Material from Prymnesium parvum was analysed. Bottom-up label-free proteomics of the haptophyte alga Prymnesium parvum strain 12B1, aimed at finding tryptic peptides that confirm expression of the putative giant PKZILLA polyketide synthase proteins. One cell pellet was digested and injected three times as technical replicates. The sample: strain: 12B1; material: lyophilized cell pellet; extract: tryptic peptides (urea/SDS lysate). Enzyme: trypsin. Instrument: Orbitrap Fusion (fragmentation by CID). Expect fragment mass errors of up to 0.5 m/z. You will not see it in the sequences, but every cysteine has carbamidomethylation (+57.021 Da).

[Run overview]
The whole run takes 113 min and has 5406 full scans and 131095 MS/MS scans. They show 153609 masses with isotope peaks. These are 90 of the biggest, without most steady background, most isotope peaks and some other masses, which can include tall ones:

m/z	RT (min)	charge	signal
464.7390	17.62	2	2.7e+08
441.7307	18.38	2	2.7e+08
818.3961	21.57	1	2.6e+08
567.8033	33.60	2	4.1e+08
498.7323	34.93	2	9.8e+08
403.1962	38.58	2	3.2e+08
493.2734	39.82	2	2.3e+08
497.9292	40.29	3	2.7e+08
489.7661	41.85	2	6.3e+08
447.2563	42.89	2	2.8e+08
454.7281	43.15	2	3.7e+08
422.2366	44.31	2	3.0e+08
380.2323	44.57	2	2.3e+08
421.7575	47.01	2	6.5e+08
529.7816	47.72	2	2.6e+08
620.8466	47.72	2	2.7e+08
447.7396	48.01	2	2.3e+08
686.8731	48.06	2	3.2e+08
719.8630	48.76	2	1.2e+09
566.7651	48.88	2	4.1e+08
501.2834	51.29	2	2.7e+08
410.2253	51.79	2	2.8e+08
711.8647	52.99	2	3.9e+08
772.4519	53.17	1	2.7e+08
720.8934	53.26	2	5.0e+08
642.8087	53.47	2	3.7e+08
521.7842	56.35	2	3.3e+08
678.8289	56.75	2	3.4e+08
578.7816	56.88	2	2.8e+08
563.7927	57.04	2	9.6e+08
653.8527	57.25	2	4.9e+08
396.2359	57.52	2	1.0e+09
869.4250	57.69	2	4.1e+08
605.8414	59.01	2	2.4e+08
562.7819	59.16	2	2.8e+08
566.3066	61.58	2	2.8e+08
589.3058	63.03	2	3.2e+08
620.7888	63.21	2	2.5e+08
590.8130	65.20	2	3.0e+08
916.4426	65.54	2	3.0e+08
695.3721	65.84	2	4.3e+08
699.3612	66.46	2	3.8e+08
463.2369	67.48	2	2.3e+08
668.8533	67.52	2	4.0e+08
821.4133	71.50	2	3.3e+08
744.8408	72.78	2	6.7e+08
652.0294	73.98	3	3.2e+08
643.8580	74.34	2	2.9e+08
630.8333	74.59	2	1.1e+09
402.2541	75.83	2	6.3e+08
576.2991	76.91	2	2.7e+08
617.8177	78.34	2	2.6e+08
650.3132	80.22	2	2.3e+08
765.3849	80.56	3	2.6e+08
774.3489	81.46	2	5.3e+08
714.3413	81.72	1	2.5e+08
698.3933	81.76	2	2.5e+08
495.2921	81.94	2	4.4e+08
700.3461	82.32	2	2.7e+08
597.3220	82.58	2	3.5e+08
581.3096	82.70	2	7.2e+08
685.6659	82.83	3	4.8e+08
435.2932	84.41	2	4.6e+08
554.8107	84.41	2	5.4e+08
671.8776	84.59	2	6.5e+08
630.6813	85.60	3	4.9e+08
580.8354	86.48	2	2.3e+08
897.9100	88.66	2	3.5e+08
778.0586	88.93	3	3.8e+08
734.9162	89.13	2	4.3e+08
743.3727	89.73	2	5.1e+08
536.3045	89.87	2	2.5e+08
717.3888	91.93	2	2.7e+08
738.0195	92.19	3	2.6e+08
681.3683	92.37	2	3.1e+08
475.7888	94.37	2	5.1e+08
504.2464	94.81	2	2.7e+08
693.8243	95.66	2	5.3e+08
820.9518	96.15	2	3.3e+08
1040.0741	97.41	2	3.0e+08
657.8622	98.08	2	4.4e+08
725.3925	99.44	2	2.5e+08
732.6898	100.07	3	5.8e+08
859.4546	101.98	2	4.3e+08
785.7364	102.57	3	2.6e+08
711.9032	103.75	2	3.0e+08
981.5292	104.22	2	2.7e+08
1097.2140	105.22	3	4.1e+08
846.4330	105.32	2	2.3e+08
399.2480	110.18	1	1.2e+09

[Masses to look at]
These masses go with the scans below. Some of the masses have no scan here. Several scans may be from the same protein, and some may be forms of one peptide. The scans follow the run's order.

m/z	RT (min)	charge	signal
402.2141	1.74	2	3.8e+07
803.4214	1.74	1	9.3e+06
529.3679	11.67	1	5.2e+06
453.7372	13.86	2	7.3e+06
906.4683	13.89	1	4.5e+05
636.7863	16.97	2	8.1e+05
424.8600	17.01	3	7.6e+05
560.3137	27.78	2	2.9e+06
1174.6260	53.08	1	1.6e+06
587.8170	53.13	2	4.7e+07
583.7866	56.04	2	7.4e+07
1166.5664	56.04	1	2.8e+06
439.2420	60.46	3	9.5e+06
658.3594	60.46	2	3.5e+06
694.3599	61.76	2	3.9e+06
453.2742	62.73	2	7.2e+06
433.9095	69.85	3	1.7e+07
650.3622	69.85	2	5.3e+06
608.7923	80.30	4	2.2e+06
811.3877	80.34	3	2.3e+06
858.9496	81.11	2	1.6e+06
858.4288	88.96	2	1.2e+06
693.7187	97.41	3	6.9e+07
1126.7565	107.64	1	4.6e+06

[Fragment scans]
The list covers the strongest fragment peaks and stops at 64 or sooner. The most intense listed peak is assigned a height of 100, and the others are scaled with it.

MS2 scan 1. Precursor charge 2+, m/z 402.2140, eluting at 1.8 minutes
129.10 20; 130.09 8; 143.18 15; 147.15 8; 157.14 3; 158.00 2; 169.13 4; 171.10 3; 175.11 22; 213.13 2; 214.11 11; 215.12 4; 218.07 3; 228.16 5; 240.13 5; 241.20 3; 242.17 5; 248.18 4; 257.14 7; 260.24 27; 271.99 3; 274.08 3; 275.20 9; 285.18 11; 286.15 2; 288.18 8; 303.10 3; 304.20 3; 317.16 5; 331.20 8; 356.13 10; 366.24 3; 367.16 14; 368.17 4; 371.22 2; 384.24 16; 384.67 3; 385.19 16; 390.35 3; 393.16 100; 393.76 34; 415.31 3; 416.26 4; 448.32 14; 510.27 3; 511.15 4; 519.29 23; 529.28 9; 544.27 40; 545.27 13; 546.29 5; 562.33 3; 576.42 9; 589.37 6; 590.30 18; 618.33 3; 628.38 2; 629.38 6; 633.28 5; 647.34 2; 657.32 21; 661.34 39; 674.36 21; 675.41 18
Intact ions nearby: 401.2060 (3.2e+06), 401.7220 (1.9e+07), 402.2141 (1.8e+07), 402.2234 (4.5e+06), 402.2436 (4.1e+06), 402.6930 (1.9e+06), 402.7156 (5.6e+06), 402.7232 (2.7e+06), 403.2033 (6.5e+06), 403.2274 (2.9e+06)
ID: AAAAAAETK - firm
From: 60S ribosomal protein L7 (AB1Y20_013660, A0AB34IG56)
Assignments:
147.15,y_1
248.18,y_2
448.32,y_4
519.29,y_5
260.24,y_5++
590.30,y_6
661.34,y_7
143.18,b_2
214.11,b_3
285.18,b_4
356.13,b_5
657.32,b_8
129.10,y_1-H2O
257.14,a_4
393.16,precursor-H2O++

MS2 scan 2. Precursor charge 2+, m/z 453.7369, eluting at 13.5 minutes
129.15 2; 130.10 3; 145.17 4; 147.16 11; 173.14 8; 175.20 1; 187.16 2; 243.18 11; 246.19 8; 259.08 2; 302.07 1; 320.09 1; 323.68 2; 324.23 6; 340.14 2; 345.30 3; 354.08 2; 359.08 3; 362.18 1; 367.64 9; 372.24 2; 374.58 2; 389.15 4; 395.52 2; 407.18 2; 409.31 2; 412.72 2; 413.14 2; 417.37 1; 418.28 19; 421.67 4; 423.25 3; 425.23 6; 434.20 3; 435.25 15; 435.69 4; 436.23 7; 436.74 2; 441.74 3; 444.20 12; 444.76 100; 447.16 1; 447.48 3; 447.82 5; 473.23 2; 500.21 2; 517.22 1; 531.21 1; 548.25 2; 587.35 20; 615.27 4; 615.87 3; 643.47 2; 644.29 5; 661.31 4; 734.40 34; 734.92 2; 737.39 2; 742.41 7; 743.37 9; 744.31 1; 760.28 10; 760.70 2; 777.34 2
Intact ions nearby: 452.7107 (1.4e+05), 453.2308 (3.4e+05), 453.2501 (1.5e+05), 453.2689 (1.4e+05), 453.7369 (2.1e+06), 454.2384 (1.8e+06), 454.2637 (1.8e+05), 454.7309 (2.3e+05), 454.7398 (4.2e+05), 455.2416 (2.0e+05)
ID: ATM[+15.9949]NNLVK - firm
From: 60S ribosomal protein L7 (AB1Y20_013660, A0AB34IG56)
Assignments:
147.16,y_1
246.19,y_2
473.23,y_4
587.35,y_5
734.40,y_6
367.64,y_6++
418.28,y_7++
173.14,b_2
434.20,b_4
661.31,b_6
760.28,b_7
130.10,y_1-NH3
644.29,b_6-NH3
742.41,b_7-H2O
743.37,b_7-NH3
145.17,a_2
444.76,precursor-H2O++
744.31,b_7-NH3 M+1

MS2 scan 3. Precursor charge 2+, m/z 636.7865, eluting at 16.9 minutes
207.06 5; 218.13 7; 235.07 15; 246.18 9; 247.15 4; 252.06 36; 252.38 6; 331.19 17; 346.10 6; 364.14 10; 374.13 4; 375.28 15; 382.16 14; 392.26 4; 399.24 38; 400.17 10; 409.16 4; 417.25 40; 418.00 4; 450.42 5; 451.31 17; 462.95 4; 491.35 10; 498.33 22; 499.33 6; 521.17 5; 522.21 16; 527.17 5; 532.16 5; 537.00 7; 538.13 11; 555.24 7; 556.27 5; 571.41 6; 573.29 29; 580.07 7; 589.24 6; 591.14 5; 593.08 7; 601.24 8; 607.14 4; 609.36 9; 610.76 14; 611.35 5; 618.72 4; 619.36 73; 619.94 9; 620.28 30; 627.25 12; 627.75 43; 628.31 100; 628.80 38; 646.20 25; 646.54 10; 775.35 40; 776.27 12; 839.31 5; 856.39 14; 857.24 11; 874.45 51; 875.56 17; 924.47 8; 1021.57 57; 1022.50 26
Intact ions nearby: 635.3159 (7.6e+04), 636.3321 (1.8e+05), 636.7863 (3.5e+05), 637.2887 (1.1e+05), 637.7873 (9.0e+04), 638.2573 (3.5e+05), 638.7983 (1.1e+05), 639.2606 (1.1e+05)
ID: NHFVEGGDAGNR - firm
From: 60S ribosomal protein L7 (AB1Y20_013660, A0AB34IG56)
Assignments:
346.10,y_3
417.25,y_4
532.16,y_5
589.24,y_6
646.20,y_7
775.35,y_8
874.45,y_9
1021.57,y_10
252.06,b_2
399.24,b_3
498.33,b_4
627.25,b_5
856.39,b_8
235.07,b_2-NH3
382.16,b_3-NH3
609.36,b_5-H2O
839.31,b_8-NH3
627.75,precursor-H2O++
400.17,b_3 M+1
499.33,b_4 M+1
776.27,y_8 M+1
875.56,y_9 M+1
1022.50,y_10 M+1

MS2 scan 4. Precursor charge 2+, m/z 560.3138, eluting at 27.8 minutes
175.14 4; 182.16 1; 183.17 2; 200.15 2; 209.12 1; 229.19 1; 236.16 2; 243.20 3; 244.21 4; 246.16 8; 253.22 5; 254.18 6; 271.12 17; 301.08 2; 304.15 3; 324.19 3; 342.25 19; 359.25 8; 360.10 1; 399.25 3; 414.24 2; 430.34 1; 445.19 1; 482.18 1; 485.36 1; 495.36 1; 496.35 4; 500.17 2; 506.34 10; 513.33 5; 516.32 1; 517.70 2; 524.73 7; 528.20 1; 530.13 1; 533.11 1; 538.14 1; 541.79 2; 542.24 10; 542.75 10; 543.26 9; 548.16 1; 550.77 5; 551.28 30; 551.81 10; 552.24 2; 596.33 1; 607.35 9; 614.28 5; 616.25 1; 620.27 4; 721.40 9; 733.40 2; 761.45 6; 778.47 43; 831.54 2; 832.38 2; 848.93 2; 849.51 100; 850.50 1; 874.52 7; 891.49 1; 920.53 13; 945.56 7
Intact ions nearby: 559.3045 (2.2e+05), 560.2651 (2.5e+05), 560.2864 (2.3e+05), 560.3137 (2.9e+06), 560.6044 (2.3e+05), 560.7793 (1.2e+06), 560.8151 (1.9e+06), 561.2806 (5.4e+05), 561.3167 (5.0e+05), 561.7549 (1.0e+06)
ID: GAAAKAEAFKR - fair
From: 60S ribosomal protein L7 (AB1Y20_013660, A0AB34IG56), if the peptide is right
Assignments:
175.14,y_1
721.40,y_6
849.51,y_7
920.53,y_8
496.35,y_9++
271.12,b_4
399.25,b_5
945.56,b_10
831.54,y_7-H2O
253.22,b_4-H2O
243.20,a_4
551.28,precursor-H2O++
850.50,y_7 M+1

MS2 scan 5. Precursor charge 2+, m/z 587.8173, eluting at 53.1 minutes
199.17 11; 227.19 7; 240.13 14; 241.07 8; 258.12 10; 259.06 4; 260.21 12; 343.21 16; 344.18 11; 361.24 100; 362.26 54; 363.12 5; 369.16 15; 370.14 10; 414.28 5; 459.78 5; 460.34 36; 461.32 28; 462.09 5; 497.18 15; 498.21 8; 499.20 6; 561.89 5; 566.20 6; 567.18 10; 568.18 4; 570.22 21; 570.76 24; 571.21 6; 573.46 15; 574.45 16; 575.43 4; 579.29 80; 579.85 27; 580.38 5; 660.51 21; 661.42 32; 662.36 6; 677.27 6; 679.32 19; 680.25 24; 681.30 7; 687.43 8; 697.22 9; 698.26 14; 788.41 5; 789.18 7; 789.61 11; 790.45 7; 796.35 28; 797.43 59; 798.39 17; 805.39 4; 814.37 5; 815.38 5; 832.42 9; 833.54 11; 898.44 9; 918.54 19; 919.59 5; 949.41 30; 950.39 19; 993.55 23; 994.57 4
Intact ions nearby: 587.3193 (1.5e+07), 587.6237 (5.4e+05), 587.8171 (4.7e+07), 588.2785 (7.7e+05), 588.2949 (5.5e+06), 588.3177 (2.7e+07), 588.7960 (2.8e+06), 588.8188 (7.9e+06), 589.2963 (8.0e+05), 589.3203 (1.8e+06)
ID: EQEQSLVTLK - firm
From: 60S ribosomal protein L7 (AB1Y20_013660, A0AB34IG56)
Assignments:
260.21,y_2
361.24,y_3
460.34,y_4
573.46,y_5
660.51,y_6
788.41,y_7
258.12,b_2
814.37,b_7
343.21,y_3-H2O
240.13,b_2-H2O
369.16,b_3-H2O
497.18,b_4-H2O
697.22,b_6-H2O
698.26,b_6-NH3
796.35,b_7-H2O
797.43,b_7-NH3
898.44,b_8-NH3
687.43,a_6
798.39,b_7-NH3 M+1

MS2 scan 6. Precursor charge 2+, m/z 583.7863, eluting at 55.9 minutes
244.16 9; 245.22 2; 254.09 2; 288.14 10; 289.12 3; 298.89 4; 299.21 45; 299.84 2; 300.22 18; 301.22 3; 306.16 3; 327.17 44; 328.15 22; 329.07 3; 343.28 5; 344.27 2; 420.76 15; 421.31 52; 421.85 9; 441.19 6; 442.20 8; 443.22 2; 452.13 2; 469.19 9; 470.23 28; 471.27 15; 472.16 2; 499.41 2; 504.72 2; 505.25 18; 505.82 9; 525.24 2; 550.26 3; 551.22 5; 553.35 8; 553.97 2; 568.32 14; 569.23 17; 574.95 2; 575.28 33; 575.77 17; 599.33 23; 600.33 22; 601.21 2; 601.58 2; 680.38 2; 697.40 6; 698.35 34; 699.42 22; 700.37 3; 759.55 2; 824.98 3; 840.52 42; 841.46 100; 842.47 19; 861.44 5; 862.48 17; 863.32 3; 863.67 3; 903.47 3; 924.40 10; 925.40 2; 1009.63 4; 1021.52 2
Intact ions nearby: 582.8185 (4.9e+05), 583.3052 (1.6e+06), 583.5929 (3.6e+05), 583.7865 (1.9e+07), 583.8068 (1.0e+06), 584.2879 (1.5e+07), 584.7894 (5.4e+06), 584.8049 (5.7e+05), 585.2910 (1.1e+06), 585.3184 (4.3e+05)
ID: GTFYVEPEPK - firm
From: 60S ribosomal protein L7 (AB1Y20_013660, A0AB34IG56)
Assignments:
244.16,y_2
470.23,y_4
599.33,y_5
698.35,y_6
861.44,y_7
505.25,y_8++
306.16,b_3
469.19,b_4
568.32,b_5
697.40,b_6
680.38,y_6-H2O
288.14,b_3-H2O
550.26,b_5-H2O
441.19,a_4
574.95,precursor-H2O++
575.77,precursor-NH3++

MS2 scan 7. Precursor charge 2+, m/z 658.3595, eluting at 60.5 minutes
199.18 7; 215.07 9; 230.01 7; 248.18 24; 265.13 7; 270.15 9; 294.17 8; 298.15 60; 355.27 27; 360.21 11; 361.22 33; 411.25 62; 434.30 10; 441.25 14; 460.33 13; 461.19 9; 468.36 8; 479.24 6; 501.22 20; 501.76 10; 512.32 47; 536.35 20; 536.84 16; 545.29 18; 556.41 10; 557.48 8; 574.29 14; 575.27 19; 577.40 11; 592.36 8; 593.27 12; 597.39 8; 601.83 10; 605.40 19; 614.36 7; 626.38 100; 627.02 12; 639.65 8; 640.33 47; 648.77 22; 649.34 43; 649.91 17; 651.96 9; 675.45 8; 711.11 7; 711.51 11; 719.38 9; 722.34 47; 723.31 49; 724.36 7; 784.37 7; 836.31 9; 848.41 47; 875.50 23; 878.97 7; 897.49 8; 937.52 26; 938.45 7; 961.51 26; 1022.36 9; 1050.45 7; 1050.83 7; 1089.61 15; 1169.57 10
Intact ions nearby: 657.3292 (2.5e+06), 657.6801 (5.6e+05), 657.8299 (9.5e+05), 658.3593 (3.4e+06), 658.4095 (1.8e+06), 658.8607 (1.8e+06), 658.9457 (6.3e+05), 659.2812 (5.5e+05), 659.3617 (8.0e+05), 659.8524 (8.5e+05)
ID: LLQIHNGVFM[+15.9949]K - firm
From: 60S ribosomal protein L7 (AB1Y20_013660, A0AB34IG56)
Assignments:
294.17,y_2
441.25,y_3
597.39,y_5
711.51,y_6
848.41,y_7
961.51,y_8
1089.61,y_9
545.29,y_9++
601.83,y_10++
355.27,b_3
468.36,b_4
605.40,b_5
719.38,b_6
360.21,b_6++
875.50,b_8
1169.57,b_10
199.18,a_2
577.40,a_5
649.34,precursor-H2O++

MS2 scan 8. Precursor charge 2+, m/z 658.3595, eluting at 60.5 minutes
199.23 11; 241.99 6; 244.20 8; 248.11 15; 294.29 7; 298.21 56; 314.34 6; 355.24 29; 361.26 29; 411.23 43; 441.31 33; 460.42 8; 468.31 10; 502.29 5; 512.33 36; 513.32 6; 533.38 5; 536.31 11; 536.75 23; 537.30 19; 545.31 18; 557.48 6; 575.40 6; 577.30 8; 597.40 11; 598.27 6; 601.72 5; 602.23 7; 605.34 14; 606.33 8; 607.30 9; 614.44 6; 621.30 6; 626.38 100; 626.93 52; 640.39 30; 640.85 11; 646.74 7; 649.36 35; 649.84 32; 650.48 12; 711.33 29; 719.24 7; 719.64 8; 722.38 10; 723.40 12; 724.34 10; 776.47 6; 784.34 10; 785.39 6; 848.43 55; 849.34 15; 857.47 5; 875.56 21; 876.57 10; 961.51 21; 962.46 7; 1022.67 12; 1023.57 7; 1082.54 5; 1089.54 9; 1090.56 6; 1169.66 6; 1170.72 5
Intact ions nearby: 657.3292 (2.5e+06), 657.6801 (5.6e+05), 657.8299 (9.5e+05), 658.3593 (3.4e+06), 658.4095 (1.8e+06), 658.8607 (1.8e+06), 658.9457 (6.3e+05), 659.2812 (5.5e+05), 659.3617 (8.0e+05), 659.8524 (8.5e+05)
Same precursor as scan 7 and at about the same time. The peaks in common include scan 7's y_2, y_3, y_5, y_6, y_7, y_8, y_9 and y_9++.
ID: LLQIHNGVFM[+15.9949]K - firm
From: 60S ribosomal protein L7 (AB1Y20_013660, A0AB34IG56)
Assignments:
294.29,y_2
441.31,y_3
597.40,y_5
711.33,y_6
848.43,y_7
961.51,y_8
1089.54,y_9
545.31,y_9++
355.24,b_3
468.31,b_4
605.34,b_5
776.47,b_7
875.56,b_8
1022.67,b_9
1169.66,b_10
857.47,b_8-H2O
199.23,a_2
649.36,precursor-H2O++
849.34,y_7 M+1
876.57,b_8 M+1
962.46,y_8 M+1
1023.57,b_9 M+1
1090.56,y_9 M+1
1170.72,b_10 M+1

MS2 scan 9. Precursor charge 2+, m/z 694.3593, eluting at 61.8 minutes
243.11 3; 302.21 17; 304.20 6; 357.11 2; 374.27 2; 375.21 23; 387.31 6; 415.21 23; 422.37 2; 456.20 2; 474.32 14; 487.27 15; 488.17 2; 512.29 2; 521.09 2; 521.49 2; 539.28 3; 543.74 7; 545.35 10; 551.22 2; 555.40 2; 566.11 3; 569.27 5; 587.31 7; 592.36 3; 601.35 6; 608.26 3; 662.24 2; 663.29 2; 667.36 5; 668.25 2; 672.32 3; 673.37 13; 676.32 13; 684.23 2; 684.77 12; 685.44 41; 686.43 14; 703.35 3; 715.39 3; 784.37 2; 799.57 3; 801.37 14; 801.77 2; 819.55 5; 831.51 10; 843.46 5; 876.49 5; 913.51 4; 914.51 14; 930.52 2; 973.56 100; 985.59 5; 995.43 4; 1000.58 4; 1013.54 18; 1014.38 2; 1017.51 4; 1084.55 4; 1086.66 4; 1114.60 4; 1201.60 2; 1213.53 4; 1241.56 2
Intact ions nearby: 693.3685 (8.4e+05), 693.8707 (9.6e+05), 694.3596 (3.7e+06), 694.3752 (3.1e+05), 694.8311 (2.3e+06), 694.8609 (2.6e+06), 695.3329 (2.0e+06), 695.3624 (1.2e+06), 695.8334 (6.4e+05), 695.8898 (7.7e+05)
ID: VSSEALQQAVAER - firm
From: Uncharacterized protein (AB1Y20_014253, A0AB34IEF9)
Assignments:
304.20,y_2
375.21,y_3
545.35,y_5
673.37,y_6
801.37,y_7
1114.60,y_10
1201.60,y_11
601.35,y_11++
587.31,b_6
715.39,b_7
843.46,b_8
1013.54,b_10
1084.55,b_11
1213.53,b_12
784.37,y_7-NH3
569.27,b_6-H2O
474.32,y_4 or b_5
914.51,y_8 or b_9
685.44,precursor-H2O++
1014.38,b_10 M+1

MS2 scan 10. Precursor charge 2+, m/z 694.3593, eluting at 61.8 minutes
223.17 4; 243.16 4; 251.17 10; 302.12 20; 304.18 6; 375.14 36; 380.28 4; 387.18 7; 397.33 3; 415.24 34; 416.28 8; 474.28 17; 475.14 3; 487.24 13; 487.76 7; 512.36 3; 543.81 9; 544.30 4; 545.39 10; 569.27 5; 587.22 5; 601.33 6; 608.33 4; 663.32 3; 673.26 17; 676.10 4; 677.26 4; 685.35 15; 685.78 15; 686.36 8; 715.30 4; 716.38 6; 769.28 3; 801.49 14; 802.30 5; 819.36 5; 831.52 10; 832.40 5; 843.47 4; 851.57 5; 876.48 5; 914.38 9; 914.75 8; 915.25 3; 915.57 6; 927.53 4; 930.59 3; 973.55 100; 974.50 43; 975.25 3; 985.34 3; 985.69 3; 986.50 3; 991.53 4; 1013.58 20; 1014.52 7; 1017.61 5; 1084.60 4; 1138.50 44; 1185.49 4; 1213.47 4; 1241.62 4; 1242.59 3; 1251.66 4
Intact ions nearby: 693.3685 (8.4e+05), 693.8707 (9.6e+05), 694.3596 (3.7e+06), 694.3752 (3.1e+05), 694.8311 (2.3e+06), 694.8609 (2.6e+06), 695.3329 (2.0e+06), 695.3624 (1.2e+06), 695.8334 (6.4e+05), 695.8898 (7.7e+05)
Same precursor as scan 9 and at about the same time. Shared peaks include scan 9's b_11, b_12, y_2, y_3, y_5, y_6, y_7 and y_11++.
ID: VSSEALQQAVAER - firm
From: Uncharacterized protein (AB1Y20_014253, A0AB34IEF9)
Assignments:
304.18,y_2
375.14,y_3
545.39,y_5
673.26,y_6
801.49,y_7
601.33,y_11++
587.22,b_6
715.30,b_7
843.47,b_8
1013.58,b_10
1084.60,b_11
1213.47,b_12
569.27,b_6-H2O
474.28,b_5 or y_4
914.38,b_9 or y_8
685.35,precursor-H2O++
802.30,y_7 M+1
1014.52,b_10 M+1

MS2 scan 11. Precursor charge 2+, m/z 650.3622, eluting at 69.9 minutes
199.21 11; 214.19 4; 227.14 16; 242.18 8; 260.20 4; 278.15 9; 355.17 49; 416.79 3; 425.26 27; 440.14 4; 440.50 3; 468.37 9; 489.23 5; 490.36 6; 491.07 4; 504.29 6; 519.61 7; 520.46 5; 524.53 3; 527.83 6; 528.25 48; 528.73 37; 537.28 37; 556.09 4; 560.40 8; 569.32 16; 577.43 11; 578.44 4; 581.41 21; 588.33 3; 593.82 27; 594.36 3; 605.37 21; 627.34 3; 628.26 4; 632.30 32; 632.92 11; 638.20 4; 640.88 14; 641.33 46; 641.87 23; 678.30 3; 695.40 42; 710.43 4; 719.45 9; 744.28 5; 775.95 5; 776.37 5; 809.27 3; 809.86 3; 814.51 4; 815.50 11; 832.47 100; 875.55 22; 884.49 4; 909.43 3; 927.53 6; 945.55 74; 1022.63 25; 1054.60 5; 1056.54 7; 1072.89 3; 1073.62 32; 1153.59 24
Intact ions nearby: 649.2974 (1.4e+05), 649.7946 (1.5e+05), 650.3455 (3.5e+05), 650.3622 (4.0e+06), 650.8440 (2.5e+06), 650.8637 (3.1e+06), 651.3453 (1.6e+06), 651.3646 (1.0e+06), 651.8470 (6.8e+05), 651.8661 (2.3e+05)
Against scan 7, the neutral mass is about 15.99 Da lighter. Shared peaks include that scan's b_3, b_4, b_5, b_6 and b_8. Shifted by that mass: that scan's b_10 to 1153.59, y_2 to 278.15, y_3 to 425.26, y_5 to 581.41, y_6 to 695.40.
ID: LLQIHNGVFMK - firm
From: 60S ribosomal protein L7 (AB1Y20_013660, A0AB34IG56)
Assignments:
278.15,y_2
425.26,y_3
581.41,y_5
695.40,y_6
832.47,y_7
416.79,y_7++
945.55,y_8
1073.62,y_9
537.28,y_9++
593.82,y_10++
227.14,b_2
355.17,b_3
468.37,b_4
605.37,b_5
719.45,b_6
776.37,b_7
875.55,b_8
1022.63,b_9
1153.59,b_10
260.20,y_2-H2O
678.30,y_6-NH3
814.51,y_7-H2O
815.50,y_7-NH3
927.53,y_8-H2O
1056.54,y_9-NH3
588.33,b_5-NH3
199.21,a_2
440.50,a_4
577.43,a_5 or b_10++
641.33,precursor-H2O++

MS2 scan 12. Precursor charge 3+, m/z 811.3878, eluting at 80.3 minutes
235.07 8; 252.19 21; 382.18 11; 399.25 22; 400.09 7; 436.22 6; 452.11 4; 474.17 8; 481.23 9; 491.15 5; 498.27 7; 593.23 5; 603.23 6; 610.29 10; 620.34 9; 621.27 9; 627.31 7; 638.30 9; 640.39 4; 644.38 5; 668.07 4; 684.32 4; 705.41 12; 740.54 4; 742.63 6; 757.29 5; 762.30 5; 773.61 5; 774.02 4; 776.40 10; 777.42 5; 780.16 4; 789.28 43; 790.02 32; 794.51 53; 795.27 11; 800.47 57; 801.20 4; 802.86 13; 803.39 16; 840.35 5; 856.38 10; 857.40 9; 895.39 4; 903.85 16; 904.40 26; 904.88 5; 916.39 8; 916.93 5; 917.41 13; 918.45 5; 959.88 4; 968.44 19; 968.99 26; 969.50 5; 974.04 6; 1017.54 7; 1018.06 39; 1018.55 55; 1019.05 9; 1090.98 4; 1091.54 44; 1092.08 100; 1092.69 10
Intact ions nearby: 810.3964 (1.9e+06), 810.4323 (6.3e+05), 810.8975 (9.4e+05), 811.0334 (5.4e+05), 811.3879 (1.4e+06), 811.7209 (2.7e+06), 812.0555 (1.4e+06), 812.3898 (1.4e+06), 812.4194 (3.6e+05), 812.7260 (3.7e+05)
Relative to scan 3, the neutral mass is about 1159.58 Da heavier. Recurring here: that scan's b_2, b_3, b_4, b_5 and b_8.
ID: NHFVEGGDAGNREEYINELIR - good
From: 60S ribosomal protein L7 (AB1Y20_013660, A0AB34IG56)
Assignments:
644.38,y_5
668.07,y_10++
789.28,y_13++
903.85,y_16++
968.44,y_17++
1017.54,y_18++
252.19,b_2
399.25,b_3
498.27,b_4
627.31,b_5
684.32,b_6
856.38,b_8
740.54,y_6-NH3
235.07,b_2-NH3
382.18,b_3-NH3
481.23,b_4-NH3
610.29,b_5-NH3
400.09,b_3 M+1

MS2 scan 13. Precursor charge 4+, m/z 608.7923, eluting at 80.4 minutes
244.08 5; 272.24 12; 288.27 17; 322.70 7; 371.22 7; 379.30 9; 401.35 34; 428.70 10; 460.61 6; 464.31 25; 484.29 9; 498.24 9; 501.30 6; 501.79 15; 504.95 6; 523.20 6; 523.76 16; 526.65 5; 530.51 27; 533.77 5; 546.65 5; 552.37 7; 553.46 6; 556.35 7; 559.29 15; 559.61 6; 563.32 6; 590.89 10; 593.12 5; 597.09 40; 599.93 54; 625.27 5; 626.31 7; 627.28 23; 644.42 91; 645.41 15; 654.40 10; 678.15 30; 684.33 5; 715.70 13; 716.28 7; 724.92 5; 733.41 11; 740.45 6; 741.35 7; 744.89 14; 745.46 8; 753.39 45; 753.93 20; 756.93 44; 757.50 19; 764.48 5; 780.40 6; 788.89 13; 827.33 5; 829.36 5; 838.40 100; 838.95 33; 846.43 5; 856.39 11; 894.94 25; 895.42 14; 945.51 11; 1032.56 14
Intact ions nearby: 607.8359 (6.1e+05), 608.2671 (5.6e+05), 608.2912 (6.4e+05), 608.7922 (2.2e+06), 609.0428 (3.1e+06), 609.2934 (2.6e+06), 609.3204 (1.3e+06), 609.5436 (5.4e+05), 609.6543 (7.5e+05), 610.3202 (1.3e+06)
Same neutral mass as scan 12, at another charge and at about the same time. Shared peaks include scan 12's b_4, b_5, b_6, b_8, y_5 and y_13++.
ID: NHFVEGGDAGNREEYINELIR - firm
From: 60S ribosomal protein L7 (AB1Y20_013660, A0AB34IG56)
Assignments:
288.27,y_2
401.35,y_3
530.51,y_4
644.42,y_5
322.70,y_5++
757.50,y_6
379.30,y_6++
724.92,y_11++
753.39,y_12++
788.89,y_13++
846.43,y_14++
498.24,b_4
627.28,b_5
684.33,b_6
741.35,b_7
856.39,b_8
428.70,b_8++
464.31,b_9++
756.93,b_14++
597.09,b_16+++
678.15,b_18+++
740.45,y_6-NH3
1032.56,y_8-NH3
829.36,b_15-H2O++
838.40,b_15++ or b_8-H2O
645.41,y_5 M+1

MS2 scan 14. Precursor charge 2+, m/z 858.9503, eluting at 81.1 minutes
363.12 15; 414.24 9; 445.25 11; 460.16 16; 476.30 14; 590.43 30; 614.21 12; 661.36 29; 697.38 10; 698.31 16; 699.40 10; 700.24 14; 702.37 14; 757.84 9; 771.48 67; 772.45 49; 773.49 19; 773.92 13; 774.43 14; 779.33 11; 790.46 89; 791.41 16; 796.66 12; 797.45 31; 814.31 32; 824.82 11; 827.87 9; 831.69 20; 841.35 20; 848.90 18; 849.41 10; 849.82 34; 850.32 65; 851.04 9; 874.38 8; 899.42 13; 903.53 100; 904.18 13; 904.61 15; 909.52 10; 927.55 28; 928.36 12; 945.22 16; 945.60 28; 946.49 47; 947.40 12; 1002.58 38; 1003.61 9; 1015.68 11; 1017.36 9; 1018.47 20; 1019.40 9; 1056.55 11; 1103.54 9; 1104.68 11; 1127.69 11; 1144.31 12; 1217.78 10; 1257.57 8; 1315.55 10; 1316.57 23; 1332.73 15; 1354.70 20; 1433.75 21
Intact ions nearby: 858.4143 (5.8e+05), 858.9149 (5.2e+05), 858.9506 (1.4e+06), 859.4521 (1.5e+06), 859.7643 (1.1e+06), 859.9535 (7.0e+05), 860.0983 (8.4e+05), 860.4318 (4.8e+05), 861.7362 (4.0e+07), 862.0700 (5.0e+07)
ID: VAITDNTVIEANLSEK - firm
From: 60S ribosomal protein L7 (AB1Y20_013660, A0AB34IG56)
Assignments:
363.12,y_3
476.30,y_4
590.43,y_5
661.36,y_6
790.46,y_7
903.53,y_8
1002.58,y_9
1103.54,y_10
1217.78,y_11
1332.73,y_12
1433.75,y_13
773.92,y_14++
614.21,b_6
814.31,b_8
927.55,b_9
1056.55,b_10
1127.69,b_11
1354.70,b_13
697.38,b_7-H2O
698.31,b_7-NH3
797.45,b_8-NH3
909.52,b_9-H2O
850.32,precursor-H2O++
791.41,y_7 M+1
928.36,b_9 M+1
1003.61,y_9 M+1

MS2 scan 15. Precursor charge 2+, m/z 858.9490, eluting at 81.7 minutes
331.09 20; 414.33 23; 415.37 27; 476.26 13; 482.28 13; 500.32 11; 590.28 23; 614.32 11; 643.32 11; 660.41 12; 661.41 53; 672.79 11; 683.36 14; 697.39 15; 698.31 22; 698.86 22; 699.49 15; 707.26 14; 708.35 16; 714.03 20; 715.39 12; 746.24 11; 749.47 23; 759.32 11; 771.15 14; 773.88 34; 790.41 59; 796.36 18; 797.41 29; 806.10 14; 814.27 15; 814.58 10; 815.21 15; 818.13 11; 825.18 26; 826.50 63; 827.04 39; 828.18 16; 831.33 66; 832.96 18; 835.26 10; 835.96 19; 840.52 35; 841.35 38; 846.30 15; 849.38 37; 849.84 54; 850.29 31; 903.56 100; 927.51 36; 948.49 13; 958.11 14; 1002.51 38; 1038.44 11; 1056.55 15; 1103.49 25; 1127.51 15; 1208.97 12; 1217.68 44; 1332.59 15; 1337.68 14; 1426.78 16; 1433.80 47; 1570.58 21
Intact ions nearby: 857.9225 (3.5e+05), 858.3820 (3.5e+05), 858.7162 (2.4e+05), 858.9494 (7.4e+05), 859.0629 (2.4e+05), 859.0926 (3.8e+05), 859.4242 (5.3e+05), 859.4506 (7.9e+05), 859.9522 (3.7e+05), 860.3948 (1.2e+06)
The same precursor as scan 14. Recurring here: that scan's y_7, y_8, y_9, y_10, y_11, y_12, y_13 and y_14++.
ID: VAITDNTVIEANLSEK - firm
From: 60S ribosomal protein L7 (AB1Y20_013660, A0AB34IG56)
Assignments:
476.26,y_4
590.28,y_5
661.41,y_6
790.41,y_7
903.56,y_8
1002.51,y_9
1103.49,y_10
1217.68,y_11
1332.59,y_12
1433.80,y_13
773.88,y_14++
500.32,b_5
614.32,b_6
715.39,b_7
814.58,b_8
927.51,b_9
1056.55,b_10
1127.51,b_11
643.32,y_6-H2O
482.28,b_5-H2O
697.39,b_7-H2O
698.31,b_7-NH3
796.36,b_8-H2O
797.41,b_8-NH3
1337.68,b_13-NH3
849.84,precursor-H2O++

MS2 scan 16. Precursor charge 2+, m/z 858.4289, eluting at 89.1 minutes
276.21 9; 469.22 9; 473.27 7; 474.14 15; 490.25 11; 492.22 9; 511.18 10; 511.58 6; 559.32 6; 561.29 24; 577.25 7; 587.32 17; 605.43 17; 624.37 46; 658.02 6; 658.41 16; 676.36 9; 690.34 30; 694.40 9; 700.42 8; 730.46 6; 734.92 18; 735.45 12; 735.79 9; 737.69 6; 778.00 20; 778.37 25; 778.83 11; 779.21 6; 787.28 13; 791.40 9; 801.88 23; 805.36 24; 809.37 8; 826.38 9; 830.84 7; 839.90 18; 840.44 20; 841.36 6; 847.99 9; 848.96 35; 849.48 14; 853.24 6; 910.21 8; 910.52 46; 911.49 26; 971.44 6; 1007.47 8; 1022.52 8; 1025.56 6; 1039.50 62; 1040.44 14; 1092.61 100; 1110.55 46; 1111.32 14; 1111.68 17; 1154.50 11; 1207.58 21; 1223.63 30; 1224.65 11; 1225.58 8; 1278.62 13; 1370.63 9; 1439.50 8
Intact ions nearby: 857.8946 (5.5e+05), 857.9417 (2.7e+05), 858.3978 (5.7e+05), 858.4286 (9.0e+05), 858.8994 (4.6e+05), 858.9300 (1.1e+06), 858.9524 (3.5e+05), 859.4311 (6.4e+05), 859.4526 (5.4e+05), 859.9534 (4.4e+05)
ID: LPGGLADPGEDFATTVR - good
From: Nudix hydrolase domain-containing protein (AB1Y20_001503, A0AB34KBG5)
Assignments:
694.40,y_6
809.37,y_7
1092.61,y_10
1207.58,y_11
1278.62,y_12
801.88,y_16++
624.37,b_7
778.37,b_9
1022.52,b_11
676.36,y_6-H2O
791.40,y_7-H2O
848.96,precursor-H2O++

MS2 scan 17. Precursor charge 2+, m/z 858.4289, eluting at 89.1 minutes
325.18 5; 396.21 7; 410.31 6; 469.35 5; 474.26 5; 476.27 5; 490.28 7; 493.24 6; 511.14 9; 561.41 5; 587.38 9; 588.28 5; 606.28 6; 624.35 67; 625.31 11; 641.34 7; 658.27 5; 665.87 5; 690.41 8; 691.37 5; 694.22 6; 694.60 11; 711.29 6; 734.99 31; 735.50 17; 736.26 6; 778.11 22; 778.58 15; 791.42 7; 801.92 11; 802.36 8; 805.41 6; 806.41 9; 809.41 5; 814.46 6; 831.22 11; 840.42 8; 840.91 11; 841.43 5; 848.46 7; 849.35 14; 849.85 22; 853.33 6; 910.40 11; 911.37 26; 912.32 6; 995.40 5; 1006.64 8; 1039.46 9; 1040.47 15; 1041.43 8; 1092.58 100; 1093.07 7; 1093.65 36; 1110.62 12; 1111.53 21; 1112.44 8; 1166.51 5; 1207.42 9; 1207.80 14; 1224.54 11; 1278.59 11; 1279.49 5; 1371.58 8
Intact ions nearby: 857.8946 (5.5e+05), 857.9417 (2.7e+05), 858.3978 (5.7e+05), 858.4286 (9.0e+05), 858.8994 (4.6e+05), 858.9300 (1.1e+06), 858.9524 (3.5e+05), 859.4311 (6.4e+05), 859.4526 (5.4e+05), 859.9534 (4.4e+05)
Same precursor as scan 16 and at about the same time. Shared peaks include that scan's b_7, b_9, y_6, y_7, y_10, y_11, y_12 and y_16++.
ID: LPGGLADPGEDFATTVR - firm
From: Nudix hydrolase domain-containing protein (AB1Y20_001503, A0AB34KBG5)
Assignments:
476.27,y_4
694.60,y_6
809.41,y_7
995.40,y_9
1092.58,y_10
1207.80,y_11
1278.59,y_12
801.92,y_16++
325.18,b_4
624.35,b_7
778.58,b_9
791.42,y_7-H2O
606.28,b_7-H2O
410.31,a_5
849.35,precursor-H2O++
625.31,b_7 M+1
1279.49,y_12 M+1

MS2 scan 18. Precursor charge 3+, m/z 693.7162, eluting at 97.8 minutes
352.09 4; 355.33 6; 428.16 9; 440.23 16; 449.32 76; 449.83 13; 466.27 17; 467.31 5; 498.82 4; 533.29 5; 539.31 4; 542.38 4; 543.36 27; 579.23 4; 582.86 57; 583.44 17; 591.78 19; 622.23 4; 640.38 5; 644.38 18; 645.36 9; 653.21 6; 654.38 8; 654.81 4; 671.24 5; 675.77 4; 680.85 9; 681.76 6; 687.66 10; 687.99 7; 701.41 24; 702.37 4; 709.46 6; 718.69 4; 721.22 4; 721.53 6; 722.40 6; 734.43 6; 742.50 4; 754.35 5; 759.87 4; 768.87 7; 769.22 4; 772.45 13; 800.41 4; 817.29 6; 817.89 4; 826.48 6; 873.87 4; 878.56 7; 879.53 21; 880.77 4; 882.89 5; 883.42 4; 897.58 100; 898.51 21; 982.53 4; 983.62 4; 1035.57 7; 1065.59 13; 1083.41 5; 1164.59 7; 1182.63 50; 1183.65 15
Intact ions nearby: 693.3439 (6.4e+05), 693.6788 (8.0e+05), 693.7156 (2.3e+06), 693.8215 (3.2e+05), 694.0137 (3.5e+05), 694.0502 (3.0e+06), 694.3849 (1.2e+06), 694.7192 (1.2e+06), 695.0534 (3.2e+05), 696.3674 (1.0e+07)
ID: unknown

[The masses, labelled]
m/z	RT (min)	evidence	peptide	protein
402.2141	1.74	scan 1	AAAAAAETK	60S ribosomal protein L7 (A0AB34IG56)
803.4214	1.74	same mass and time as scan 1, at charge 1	AAAAAAETK	60S ribosomal protein L7 (A0AB34IG56)
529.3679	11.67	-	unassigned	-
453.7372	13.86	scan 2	ATM[+15.9949]NNLVK	60S ribosomal protein L7 (A0AB34IG56)
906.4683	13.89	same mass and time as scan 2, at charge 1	ATM[+15.9949]NNLVK	60S ribosomal protein L7 (A0AB34IG56)
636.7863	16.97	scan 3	NHFVEGGDAGNR	60S ribosomal protein L7 (A0AB34IG56)
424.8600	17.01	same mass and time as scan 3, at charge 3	NHFVEGGDAGNR	60S ribosomal protein L7 (A0AB34IG56)
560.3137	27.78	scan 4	GAAAKAEAFKR (uncertain)	60S ribosomal protein L7 (A0AB34IG56), if the peptide is right
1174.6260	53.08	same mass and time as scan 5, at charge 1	EQEQSLVTLK	60S ribosomal protein L7 (A0AB34IG56)
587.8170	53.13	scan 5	EQEQSLVTLK	60S ribosomal protein L7 (A0AB34IG56)
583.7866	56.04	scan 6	GTFYVEPEPK	60S ribosomal protein L7 (A0AB34IG56)
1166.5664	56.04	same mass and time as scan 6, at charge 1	GTFYVEPEPK	60S ribosomal protein L7 (A0AB34IG56)
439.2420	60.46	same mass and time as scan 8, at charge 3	LLQIHNGVFM[+15.9949]K	60S ribosomal protein L7 (A0AB34IG56)
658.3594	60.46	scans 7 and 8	LLQIHNGVFM[+15.9949]K	60S ribosomal protein L7 (A0AB34IG56)
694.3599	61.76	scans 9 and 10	VSSEALQQAVAER	Uncharacterized protein (A0AB34IEF9)
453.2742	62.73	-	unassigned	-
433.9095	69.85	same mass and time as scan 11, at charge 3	LLQIHNGVFMK	60S ribosomal protein L7 (A0AB34IG56)
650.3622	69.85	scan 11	LLQIHNGVFMK	60S ribosomal protein L7 (A0AB34IG56)
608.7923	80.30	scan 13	NHFVEGGDAGNREEYINELIR	60S ribosomal protein L7 (A0AB34IG56)
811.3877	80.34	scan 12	NHFVEGGDAGNREEYINELIR	60S ribosomal protein L7 (A0AB34IG56)
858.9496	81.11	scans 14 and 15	VAITDNTVIEANLSEK	60S ribosomal protein L7 (A0AB34IG56)
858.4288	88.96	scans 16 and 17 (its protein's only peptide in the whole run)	LPGGLADPGEDFATTVR	Nudix hydrolase domain-containing protein (A0AB34KBG5) (rests on one peptide)
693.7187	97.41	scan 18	unassigned	-
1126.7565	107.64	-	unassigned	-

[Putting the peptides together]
- Scans 1, 2, 3, 5, 6, 7, 8, 11, 12, 13, 14 and 15: 8 peptides of 60S ribosomal protein L7 (AB1Y20_013660, A0AB34IG56). These scans cover residues 24-32, 53-62, 69-78, 104-114, 118-125, 157-172 and 218-238 of its 241 residues. Scan 4 may belong here too.